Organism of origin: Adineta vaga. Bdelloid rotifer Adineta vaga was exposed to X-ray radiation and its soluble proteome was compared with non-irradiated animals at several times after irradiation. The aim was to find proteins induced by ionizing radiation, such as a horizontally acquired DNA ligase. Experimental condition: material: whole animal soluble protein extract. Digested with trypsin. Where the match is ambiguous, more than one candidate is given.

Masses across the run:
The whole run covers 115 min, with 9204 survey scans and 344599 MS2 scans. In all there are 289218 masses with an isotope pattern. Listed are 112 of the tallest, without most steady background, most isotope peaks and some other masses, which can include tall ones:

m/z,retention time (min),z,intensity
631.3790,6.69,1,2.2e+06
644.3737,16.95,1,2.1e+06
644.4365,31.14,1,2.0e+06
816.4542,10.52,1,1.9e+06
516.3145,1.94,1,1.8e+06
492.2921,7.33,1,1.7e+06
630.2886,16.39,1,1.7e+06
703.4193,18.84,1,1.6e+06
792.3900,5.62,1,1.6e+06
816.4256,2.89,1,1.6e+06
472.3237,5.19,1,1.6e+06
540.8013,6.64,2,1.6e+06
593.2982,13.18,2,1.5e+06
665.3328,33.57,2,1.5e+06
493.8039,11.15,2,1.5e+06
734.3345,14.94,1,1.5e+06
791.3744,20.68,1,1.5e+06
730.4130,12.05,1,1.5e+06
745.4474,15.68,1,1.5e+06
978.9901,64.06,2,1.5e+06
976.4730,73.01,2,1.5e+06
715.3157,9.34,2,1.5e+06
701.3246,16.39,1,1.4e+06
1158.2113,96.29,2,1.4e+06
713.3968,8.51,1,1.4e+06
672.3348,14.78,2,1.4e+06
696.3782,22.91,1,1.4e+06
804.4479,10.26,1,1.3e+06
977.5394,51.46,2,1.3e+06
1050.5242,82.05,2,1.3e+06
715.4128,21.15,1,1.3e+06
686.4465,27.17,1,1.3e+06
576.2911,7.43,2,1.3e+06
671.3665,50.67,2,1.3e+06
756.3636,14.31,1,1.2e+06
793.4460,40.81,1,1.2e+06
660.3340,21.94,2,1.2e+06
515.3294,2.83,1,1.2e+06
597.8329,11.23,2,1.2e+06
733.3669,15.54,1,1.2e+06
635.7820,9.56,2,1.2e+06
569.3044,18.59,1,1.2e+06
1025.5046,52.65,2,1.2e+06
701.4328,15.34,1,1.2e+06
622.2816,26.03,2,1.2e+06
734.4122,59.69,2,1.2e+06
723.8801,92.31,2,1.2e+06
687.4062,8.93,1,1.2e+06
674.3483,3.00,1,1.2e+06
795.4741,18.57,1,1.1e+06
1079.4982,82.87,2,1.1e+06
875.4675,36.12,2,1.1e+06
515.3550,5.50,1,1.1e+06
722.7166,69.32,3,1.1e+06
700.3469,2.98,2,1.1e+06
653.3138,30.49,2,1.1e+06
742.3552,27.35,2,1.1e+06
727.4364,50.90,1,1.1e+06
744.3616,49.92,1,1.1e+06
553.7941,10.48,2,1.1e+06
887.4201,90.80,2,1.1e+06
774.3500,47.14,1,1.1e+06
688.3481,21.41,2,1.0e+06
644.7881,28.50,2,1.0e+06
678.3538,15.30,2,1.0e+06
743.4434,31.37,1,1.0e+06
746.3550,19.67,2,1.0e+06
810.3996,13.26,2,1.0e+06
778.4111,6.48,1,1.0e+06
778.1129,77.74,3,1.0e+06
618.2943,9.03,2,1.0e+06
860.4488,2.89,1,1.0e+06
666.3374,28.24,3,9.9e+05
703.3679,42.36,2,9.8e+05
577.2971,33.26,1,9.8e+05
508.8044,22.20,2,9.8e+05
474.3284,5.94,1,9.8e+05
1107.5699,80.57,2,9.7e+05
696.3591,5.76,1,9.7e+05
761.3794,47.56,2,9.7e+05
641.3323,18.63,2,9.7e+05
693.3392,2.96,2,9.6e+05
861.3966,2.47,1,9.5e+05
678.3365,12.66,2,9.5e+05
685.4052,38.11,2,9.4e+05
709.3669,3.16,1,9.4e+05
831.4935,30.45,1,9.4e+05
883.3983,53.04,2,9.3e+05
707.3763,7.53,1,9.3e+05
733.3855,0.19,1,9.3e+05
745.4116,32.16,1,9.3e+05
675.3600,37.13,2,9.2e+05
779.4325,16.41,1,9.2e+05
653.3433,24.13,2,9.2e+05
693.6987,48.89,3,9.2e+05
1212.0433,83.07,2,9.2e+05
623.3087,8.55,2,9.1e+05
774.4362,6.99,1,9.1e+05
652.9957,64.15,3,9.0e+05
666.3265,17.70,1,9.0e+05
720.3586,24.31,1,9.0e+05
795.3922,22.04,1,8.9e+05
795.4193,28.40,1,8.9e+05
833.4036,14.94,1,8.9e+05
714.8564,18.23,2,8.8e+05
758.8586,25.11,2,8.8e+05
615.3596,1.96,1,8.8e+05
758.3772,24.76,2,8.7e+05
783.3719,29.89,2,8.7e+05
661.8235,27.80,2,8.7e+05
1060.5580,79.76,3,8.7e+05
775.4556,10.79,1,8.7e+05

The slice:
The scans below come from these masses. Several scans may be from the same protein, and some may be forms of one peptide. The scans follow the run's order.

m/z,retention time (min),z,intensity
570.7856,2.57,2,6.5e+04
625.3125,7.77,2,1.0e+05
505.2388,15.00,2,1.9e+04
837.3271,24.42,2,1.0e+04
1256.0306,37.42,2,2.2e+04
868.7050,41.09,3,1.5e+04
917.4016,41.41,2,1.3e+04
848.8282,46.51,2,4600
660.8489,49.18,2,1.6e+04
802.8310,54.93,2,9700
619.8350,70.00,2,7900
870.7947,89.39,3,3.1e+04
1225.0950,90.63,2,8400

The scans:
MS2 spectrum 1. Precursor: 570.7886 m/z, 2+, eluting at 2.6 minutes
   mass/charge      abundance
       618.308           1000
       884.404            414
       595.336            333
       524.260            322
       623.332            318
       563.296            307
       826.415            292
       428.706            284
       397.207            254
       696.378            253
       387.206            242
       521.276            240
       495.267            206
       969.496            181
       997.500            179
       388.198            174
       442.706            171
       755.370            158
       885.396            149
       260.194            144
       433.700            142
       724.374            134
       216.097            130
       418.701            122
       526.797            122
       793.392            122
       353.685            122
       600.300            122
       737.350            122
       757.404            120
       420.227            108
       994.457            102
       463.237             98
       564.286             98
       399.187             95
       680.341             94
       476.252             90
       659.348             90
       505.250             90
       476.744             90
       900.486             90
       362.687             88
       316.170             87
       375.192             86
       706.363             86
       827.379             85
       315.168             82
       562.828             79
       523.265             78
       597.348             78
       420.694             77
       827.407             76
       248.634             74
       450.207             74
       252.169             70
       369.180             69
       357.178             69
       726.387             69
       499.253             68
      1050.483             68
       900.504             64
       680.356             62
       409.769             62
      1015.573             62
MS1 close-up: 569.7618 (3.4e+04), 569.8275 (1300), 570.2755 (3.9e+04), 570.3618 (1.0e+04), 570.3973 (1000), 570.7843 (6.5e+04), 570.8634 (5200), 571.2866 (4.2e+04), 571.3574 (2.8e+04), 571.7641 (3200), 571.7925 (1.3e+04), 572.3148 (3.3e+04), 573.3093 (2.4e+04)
Possible identities: no reliable match

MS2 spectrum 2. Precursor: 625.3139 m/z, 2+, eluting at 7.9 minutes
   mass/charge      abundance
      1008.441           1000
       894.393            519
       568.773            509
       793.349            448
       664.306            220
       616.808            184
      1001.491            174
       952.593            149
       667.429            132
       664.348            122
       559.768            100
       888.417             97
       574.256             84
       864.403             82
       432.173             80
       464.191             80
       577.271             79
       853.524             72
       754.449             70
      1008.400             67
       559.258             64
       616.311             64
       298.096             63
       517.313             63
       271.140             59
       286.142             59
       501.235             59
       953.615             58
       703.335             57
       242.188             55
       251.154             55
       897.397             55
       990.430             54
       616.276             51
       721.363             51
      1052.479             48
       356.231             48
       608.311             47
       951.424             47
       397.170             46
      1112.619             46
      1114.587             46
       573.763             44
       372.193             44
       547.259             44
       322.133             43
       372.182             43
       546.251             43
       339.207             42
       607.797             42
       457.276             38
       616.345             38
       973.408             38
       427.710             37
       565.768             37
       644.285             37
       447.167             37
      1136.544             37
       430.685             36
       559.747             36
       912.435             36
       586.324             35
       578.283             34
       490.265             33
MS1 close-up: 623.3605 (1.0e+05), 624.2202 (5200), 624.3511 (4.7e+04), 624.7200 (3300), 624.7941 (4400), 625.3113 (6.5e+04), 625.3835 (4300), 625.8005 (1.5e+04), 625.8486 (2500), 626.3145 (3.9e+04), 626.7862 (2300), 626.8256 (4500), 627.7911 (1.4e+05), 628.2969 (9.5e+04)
Possible identities: no peptide assigned

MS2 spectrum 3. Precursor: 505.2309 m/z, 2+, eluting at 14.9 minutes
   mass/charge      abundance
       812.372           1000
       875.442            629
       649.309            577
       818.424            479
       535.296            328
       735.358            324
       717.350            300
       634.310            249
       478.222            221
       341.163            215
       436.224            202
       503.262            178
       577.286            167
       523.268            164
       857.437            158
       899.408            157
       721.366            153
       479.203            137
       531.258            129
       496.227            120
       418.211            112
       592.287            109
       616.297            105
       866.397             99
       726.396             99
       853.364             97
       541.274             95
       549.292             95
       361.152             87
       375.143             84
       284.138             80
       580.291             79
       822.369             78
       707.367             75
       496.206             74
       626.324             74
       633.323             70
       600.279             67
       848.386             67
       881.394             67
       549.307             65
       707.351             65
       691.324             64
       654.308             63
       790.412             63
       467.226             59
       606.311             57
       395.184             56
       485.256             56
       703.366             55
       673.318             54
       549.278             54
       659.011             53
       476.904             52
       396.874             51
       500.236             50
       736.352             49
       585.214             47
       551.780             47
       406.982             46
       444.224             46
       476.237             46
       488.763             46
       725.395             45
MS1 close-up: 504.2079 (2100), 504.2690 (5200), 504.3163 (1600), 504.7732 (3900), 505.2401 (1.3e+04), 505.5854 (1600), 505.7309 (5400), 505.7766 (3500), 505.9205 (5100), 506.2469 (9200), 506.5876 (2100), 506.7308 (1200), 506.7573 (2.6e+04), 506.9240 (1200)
Possible identities:
* QS[-18.0106]YGLSC[+57.0215]GR, 0.80
Protein: Uncharacterized protein (EDS130_LOCUS16113, A0A814IKA3, Adineta ricciae), if the peptide is right
Assignments: 361.152: b3, 375.143: y3-NH3, 479.203: y4, 496.227: p-H2O++, 503.262: a5, 531.258: b5, 592.287: y5, 600.279: b6-H2O, 649.309: y6, 812.372: y7, 881.394: y8

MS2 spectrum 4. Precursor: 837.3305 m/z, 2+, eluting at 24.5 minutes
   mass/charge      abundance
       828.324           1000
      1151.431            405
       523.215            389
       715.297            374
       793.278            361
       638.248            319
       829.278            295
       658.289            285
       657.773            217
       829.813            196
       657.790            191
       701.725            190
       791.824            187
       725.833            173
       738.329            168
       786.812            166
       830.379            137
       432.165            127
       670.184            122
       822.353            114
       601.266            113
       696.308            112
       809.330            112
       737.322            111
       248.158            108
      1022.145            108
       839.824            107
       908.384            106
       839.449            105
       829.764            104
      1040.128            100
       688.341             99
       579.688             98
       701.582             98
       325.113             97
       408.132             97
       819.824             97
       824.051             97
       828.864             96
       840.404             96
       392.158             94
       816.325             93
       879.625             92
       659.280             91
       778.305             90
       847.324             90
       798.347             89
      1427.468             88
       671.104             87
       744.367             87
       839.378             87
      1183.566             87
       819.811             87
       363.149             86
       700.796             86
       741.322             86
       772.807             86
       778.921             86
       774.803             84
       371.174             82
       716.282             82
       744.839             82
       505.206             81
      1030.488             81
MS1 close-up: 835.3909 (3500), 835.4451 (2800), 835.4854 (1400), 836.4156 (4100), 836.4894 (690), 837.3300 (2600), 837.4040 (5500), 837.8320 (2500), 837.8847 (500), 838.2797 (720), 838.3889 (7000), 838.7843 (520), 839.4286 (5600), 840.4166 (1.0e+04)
Possible identities:
* EDDNRFC[+57.0215]VDC[+57.0215]DTK, 0.99
Protein: Arf-GAP domain-containing protein (XAT740_LOCUS14481, A0A814IH34, Adineta ricciae)
Assignments: 248.158: y2, 505.206: y4-H2O, 523.215: y4, 638.248: y5, 657.790: y10++, 658.289: y10++ iso1, 715.297: y11++, 737.322: y6, 772.807: y12++, 828.324: p-H2O++, 1151.431: b9

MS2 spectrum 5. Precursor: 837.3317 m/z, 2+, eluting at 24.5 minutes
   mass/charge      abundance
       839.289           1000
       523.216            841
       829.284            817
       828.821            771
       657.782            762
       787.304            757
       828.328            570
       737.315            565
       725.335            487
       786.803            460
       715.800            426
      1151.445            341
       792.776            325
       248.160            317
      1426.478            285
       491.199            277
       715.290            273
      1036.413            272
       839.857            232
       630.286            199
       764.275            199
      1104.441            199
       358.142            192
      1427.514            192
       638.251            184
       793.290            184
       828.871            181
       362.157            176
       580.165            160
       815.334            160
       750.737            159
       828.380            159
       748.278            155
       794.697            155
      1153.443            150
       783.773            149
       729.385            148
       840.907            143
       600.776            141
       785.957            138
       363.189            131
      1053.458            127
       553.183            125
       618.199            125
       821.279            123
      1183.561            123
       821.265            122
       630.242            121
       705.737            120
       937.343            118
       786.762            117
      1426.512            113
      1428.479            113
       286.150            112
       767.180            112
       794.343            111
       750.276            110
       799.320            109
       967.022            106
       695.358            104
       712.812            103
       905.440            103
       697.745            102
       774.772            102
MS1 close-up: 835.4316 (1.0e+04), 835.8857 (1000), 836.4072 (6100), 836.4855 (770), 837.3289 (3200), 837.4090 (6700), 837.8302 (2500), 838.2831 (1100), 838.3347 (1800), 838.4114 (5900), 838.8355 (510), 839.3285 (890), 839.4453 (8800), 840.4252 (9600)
Same precursor as scan 4 and at about the same time. Shared peaks include scan 4's b9, y2, y4, y5, y6, y10++ and y11++.
Possible identities:
* EDDNRFC[+57.0215]VDC[+57.0215]DTK, 0.99
Protein: Arf-GAP domain-containing protein (XAT740_LOCUS14481, A0A814IH34, Adineta ricciae)
Assignments: 248.160: y2, 363.189: y3, 523.216: y4, 630.242: b5, 638.251: y5, 657.782: y10++, 715.290: y11++, 737.315: y6, 764.275: b12++, 828.328: p-H2O++, 828.821: p-NH3++, 937.343: b7, 1036.413: b8, 1151.445: b9, 1426.512: b11, 1427.514: b11 iso1

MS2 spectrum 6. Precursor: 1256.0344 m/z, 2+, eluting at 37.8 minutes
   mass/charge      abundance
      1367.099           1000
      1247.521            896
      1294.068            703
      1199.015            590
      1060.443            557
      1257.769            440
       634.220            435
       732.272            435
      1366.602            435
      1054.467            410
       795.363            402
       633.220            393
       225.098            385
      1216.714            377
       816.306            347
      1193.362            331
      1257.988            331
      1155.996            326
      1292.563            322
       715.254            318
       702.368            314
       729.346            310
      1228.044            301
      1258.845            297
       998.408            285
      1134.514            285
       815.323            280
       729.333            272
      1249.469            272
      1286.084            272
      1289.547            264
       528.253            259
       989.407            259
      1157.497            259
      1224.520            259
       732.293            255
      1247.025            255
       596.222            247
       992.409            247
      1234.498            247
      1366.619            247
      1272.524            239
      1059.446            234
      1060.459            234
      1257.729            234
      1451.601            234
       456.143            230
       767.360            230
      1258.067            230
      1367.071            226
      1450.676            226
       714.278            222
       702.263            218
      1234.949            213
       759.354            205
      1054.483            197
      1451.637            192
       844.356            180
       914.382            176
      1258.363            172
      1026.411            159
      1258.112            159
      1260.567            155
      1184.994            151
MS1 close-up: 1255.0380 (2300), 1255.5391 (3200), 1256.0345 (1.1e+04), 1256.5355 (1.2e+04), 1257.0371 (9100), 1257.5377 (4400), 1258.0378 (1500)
Possible identities: not identified

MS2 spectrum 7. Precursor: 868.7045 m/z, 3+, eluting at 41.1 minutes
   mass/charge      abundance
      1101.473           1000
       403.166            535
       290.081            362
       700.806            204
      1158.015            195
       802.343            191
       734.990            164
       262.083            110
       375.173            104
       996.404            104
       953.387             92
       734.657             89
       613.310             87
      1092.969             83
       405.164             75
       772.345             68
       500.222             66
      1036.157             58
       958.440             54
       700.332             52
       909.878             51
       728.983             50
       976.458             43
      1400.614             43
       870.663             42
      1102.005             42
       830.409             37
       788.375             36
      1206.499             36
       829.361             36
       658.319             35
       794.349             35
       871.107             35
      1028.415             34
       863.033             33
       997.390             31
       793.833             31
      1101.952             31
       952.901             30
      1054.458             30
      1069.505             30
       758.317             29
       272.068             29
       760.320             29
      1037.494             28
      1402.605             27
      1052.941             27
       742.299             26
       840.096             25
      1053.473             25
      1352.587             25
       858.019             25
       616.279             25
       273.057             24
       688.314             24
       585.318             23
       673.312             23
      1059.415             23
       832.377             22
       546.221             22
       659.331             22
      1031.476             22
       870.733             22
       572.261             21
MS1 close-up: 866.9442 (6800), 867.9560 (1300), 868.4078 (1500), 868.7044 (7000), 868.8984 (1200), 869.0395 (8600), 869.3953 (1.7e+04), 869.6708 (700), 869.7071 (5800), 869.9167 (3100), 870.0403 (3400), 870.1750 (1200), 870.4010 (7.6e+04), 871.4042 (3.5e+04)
Possible identities:
* C[+57.0215]EIPVSSC[+71.0371]AADPC[+57.0215]GQGNEC[+57.0215]HTLK, 0.35
Protein: Uncharacterized protein (EDS130_LOCUS16113, A0A814IKA3, Adineta ricciae), if the peptide is right
Assignments: 262.083: a2, 272.068: b2-H2O, 290.081: b2, 375.173: a3, 403.166: b3, 500.222: b4, 572.261: y10++, 616.279: internal-PVSSC[+71.0371]A, 700.806: y12++, 758.317: y13++, 772.345: y21+++, 793.833: y14++, 829.361: y15++, 863.033: p-NH3+++, 958.440: y8, 1052.941: y19++, 1092.969: y20-NH3++, 1101.473: y20++, 1158.015: y21++, 1400.614: y12

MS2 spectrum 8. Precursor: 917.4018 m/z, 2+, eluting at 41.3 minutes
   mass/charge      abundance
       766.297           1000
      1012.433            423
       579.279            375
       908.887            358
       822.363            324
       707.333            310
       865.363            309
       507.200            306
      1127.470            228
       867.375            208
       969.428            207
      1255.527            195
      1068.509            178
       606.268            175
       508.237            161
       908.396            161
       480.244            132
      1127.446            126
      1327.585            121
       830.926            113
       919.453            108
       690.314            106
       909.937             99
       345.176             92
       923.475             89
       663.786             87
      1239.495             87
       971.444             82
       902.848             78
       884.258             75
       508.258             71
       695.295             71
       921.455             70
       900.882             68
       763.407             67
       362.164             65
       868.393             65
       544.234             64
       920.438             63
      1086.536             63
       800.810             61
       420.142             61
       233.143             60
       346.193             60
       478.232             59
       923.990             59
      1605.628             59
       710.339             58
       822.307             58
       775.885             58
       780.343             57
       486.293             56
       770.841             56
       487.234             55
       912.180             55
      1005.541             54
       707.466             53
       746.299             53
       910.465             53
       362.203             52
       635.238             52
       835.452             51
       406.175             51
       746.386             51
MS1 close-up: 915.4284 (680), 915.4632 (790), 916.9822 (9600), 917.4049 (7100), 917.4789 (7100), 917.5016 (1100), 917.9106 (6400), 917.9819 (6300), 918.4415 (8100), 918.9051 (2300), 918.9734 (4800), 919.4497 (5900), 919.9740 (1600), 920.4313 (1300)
Possible identities:
* TKDYAQDFVC[+57.0215]VC[+57.0215]DGR, 0.99
Protein: Uncharacterized protein (EDS130_LOCUS16113, A0A814IKA3, Adineta ricciae)
Assignments: 345.176: b3, 478.232: internal-KDYA, 480.244: a4, 507.200: y4, 508.237: b4, 579.279: b5, 606.268: y5, 663.786: y11++, 690.314: b6-NH3, 707.333: b6, 766.297: y6, 822.363: b7, 865.363: y7, 908.396: p-H2O++, 908.887: p-NH3++, 969.428: b8, 1012.433: y8, 1068.509: b9, 1127.470: y9, 1255.527: y10, 1327.585: b11

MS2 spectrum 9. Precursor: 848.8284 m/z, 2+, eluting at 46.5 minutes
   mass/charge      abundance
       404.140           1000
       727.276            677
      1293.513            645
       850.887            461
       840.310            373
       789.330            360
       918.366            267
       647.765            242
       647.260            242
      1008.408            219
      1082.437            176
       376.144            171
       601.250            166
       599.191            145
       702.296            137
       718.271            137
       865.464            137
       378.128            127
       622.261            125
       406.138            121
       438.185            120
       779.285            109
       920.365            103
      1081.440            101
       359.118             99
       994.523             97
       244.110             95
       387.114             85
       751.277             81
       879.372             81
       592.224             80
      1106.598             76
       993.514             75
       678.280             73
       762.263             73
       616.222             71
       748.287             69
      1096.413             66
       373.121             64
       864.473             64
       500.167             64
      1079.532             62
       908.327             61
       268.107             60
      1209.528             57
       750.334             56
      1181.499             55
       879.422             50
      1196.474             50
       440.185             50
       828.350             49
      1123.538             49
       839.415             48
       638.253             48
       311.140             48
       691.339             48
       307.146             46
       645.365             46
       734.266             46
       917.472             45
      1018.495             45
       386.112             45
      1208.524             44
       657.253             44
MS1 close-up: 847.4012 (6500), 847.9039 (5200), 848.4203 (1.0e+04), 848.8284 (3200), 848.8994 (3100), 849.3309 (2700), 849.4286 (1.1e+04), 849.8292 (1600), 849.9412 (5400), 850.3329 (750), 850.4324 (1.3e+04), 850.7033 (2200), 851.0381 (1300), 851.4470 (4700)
Possible identities:
* WGC[+57.0215]PDYESTYMC[+57.0215]K, 0.99
Protein: Transporter (EDS130_LOCUS29411, A0A815BZG6, Adineta ricciae)
Assignments: 244.110: b2, 307.146: y2, 373.121: internal-C[+57.0215]PD, 376.144: a3, 404.140: b3, 438.185: y3, 592.224: internal-PDYES, 601.250: y4, 616.222: b5, 638.253: y10-H2O++, 647.260: y10++, 647.765: y10++ iso1, 702.296: y5, 718.271: y11-H2O++, 727.276: y11++, 779.285: b6, 789.330: y6, 840.310: p-NH3++, 908.327: b7, 918.366: y7, 1081.440: y8, 1096.413: b9, 1196.474: y9, 1293.513: y10

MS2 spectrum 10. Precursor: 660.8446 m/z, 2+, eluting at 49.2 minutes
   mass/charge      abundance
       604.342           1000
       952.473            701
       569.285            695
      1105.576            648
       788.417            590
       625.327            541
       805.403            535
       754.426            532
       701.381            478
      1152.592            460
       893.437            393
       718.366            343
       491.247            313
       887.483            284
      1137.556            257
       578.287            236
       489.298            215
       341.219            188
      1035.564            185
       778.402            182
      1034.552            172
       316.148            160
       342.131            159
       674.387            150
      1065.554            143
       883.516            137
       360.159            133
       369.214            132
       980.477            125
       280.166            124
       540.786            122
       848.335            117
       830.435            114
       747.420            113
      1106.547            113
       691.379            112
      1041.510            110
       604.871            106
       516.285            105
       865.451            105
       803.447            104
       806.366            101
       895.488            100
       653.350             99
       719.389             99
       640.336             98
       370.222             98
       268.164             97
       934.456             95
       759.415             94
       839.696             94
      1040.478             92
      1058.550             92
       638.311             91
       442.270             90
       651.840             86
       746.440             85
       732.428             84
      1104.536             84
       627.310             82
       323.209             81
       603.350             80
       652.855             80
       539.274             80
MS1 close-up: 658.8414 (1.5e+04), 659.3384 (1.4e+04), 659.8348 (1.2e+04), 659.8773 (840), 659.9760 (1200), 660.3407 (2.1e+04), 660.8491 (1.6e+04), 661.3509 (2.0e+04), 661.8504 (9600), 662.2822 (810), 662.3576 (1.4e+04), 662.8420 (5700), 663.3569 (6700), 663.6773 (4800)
Possible identities:
* APSIFSNITNEK, 0.99
Protein: Uncharacterized protein (JYZ213_LOCUS39460, A0A815N4F4, Adineta steineri)
Assignments: 341.219: a4, 369.214: b4, 491.247: y4, 516.285: b5, 604.342: y5, 625.327: y11++, 651.840: p-H2O++, 718.366: y6, 805.403: y7, 830.435: b8, 934.456: y8-H2O, 952.473: y8, 1065.554: y9, 1152.592: y10

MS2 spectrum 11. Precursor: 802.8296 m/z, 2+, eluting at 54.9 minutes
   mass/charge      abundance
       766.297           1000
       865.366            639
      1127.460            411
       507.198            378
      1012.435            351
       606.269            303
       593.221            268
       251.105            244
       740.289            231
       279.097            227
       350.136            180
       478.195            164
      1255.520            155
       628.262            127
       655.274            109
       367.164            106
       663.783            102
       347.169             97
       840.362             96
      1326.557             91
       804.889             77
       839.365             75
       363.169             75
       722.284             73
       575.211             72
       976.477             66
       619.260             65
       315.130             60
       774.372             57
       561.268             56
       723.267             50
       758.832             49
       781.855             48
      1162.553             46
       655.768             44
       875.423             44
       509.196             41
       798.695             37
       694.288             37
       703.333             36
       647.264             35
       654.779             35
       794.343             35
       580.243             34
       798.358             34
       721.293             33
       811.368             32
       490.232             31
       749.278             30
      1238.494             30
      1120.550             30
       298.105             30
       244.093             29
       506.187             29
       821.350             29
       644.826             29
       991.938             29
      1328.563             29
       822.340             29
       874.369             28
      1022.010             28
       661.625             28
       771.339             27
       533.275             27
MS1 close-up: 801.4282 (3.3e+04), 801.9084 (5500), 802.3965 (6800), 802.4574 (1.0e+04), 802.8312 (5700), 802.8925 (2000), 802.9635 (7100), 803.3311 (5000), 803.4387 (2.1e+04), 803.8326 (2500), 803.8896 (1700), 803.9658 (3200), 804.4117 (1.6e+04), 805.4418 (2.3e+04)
Relative to scan 8, this peptide measures about 229.14 Da lighter. Shared peaks include scan 8's y4, y5, y6, y7, y8, y9, y10 and y11++. Shifted by that mass: scan 8's b4 to 279.097 (b2 here), b5 to 350.136 (b3 here), b6 to 478.195 (b4 here), b7 to 593.221 (b5 here), b8 to 740.289 (b6 here).
Possible identities:
* DYAQDFVC[+57.0215]VC[+57.0215]DGR, 0.99
Protein: Uncharacterized protein (EDS130_LOCUS16113, A0A814IKA3, Adineta ricciae)
Assignments: 244.093: internal-QD, 251.105: a2, 279.097: b2, 315.130: internal-AQD, 347.169: y3, 350.136: b3, 363.169: internal-YAQ, 478.195: b4, 490.232: internal-QDFV, 507.198: y4, 575.211: b5-H2O, 593.221: b5, 606.269: y5, 619.260: y10-H2O++, 628.262: y10++, 654.779: y11-H2O++, 655.274: y11-NH3++, 663.783: y11++, 722.284: b6-H2O, 723.267: b6-NH3, 740.289: b6, 749.278: y6-NH3, 766.297: y6, 811.368: a7, 821.350: b7-H2O, 839.365: b7, 865.366: y7, 1012.435: y8, 1127.460: y9, 1238.494: y10-NH3, 1255.520: y10, 1326.557: y11

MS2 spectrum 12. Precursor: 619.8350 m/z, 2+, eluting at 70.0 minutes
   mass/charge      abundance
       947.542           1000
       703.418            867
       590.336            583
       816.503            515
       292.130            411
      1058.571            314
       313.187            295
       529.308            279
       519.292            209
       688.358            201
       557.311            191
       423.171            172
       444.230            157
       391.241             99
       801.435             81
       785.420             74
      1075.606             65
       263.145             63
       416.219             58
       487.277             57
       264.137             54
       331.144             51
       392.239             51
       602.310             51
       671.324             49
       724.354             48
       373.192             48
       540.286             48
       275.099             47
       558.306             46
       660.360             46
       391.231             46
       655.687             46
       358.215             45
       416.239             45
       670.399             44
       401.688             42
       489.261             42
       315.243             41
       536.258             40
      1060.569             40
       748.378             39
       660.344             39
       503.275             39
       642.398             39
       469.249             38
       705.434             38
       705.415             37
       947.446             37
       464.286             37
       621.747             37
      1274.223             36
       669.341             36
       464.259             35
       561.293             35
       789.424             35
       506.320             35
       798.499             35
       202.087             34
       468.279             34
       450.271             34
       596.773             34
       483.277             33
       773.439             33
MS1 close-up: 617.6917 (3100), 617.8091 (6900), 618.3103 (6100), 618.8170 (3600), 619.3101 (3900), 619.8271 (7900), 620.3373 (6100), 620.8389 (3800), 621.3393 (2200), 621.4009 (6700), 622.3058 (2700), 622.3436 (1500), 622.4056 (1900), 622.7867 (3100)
Possible identities:
* YQMILAQMLK, 0.99
Protein: Arf-GAP domain-containing protein (XAT740_LOCUS14481, A0A814IH34, Adineta ricciae)
Assignments: 264.137: a2, 275.099: b2-NH3, 292.130: b2, 313.187: internal-LAQ, 331.144: internal-AQM, 358.215: internal-MIL, 373.192: internal-QMI, 391.241: y3, 423.171: b3, 444.230: internal-LAQM, 519.292: y4, 536.258: b4, 590.336: y5, 703.418: y6, 816.503: y7, 947.542: y8, 1058.571: y9-NH3, 1075.606: y9

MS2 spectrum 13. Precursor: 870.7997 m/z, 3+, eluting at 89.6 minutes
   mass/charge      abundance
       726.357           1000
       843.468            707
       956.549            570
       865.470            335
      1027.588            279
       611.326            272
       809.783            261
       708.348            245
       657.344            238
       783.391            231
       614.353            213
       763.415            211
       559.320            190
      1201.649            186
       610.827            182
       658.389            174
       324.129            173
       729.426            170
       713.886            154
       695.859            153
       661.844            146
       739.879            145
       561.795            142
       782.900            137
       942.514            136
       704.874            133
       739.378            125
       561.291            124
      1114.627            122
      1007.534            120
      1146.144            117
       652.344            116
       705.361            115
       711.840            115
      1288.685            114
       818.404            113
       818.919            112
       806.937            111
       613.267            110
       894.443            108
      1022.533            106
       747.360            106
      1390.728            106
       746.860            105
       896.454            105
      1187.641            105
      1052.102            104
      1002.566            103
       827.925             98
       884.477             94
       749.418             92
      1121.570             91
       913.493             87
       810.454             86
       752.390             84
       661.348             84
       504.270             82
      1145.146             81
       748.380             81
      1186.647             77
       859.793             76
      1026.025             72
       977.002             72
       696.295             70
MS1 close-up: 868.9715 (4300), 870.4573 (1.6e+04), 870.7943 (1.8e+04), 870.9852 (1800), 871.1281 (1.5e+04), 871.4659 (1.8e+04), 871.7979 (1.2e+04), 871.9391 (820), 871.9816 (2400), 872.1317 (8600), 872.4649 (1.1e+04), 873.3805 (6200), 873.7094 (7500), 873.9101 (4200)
Possible identities: not identified
Part of the spectrum fits: EHQFAIPAINVTSSSAINAVLEAAR, charge 3, m/z 870.46; its peaks: 559.320: y5, 658.389: y6, 726.357: b6, 729.426: y7, 843.468: y8, 894.443: b8, 956.549: y9, 1007.534: b9, 1027.588: y10, 1114.627: y11, 1121.570: b10, 1201.649: y12, 1288.685: y13

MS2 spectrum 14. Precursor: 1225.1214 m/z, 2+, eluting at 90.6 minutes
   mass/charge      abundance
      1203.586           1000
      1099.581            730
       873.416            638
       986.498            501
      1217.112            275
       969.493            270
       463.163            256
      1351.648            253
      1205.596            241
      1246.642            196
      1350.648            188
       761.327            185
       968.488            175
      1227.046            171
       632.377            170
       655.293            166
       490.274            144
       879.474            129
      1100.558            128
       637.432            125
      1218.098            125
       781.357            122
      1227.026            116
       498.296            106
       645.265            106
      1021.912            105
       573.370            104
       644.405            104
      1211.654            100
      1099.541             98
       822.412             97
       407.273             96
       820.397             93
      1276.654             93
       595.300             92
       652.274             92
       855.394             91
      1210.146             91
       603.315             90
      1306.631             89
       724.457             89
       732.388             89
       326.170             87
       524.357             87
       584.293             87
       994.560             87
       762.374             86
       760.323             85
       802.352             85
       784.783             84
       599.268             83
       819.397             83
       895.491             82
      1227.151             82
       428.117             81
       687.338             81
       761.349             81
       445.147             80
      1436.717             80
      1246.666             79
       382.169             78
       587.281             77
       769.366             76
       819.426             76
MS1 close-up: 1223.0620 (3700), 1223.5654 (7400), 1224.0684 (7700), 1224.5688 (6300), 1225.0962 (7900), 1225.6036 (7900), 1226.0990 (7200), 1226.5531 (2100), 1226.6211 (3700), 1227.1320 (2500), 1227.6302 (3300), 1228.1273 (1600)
Possible identities:
* SC[+57.0215]QSPLSLLIFPEGTNLTNETK, 0.90
Protein: Ubiquitin-like domain-containing protein (OKA104_LOCUS371, A0A818GXN1, Adineta steineri)
Assignments: 445.147: b4-H2O, 463.163: b4, 637.432: internal-PLSLLI, 655.293: b6-H2O, 760.323: b7, 819.426: y7, 855.394: b8-H2O, 873.416: b8, 968.488: b9-H2O, 986.498: b9, 1099.581: b10, 1203.586: y11, 1246.642: b11, 1350.648: y12, 1351.648: y12 iso1

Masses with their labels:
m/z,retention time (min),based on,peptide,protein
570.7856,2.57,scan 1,not assigned,-
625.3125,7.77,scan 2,not assigned,-
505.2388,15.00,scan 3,QS[-18.0106]YGLSC[+57.0215]GR (uncertain),"Uncharacterized protein (A0A814IKA3), if the peptide is right"
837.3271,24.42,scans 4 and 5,EDDNRFC[+57.0215]VDC[+57.0215]DTK,Arf-GAP domain-containing protein (A0A814IH34)
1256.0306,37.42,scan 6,not assigned,-
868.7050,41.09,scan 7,C[+57.0215]EIPVSSC[+71.0371]AADPC[+57.0215]GQGNEC[+57.0215]HTLK (only a guess),"Uncharacterized protein (A0A814IKA3), if the peptide is right"
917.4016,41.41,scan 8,TKDYAQDFVC[+57.0215]VC[+57.0215]DGR,Uncharacterized protein (A0A814IKA3)
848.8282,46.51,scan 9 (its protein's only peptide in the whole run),WGC[+57.0215]PDYESTYMC[+57.0215]K,Transporter (A0A815BZG6) (rests on one peptide)
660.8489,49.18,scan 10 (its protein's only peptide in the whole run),APSIFSNITNEK,Uncharacterized protein (A0A815N4F4) (rests on one peptide)
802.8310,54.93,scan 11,DYAQDFVC[+57.0215]VC[+57.0215]DGR,Uncharacterized protein (A0A814IKA3)
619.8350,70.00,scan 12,YQMILAQMLK,Arf-GAP domain-containing protein (A0A814IH34)
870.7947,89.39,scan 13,not assigned,-
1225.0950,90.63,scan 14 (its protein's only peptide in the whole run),SC[+57.0215]QSPLSLLIFPEGTNLTNETK,Ubiquitin-like domain-containing protein (A0A818GXN1) (rests on one peptide)

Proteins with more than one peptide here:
- Scans 4, 5 and 12: 2 peptides of Arf-GAP domain-containing protein (XAT740_LOCUS14481, A0A814IH34, Adineta ricciae). These scans cover residues 16-38 of its 467 residues.
- Scans 8 and 11: 2 peptides of Uncharacterized protein (EDS130_LOCUS16113, A0A814IKA3, Adineta ricciae). These scans cover residues 948-962 of its 1196 residues. Scans 3 and 7 may belong here too.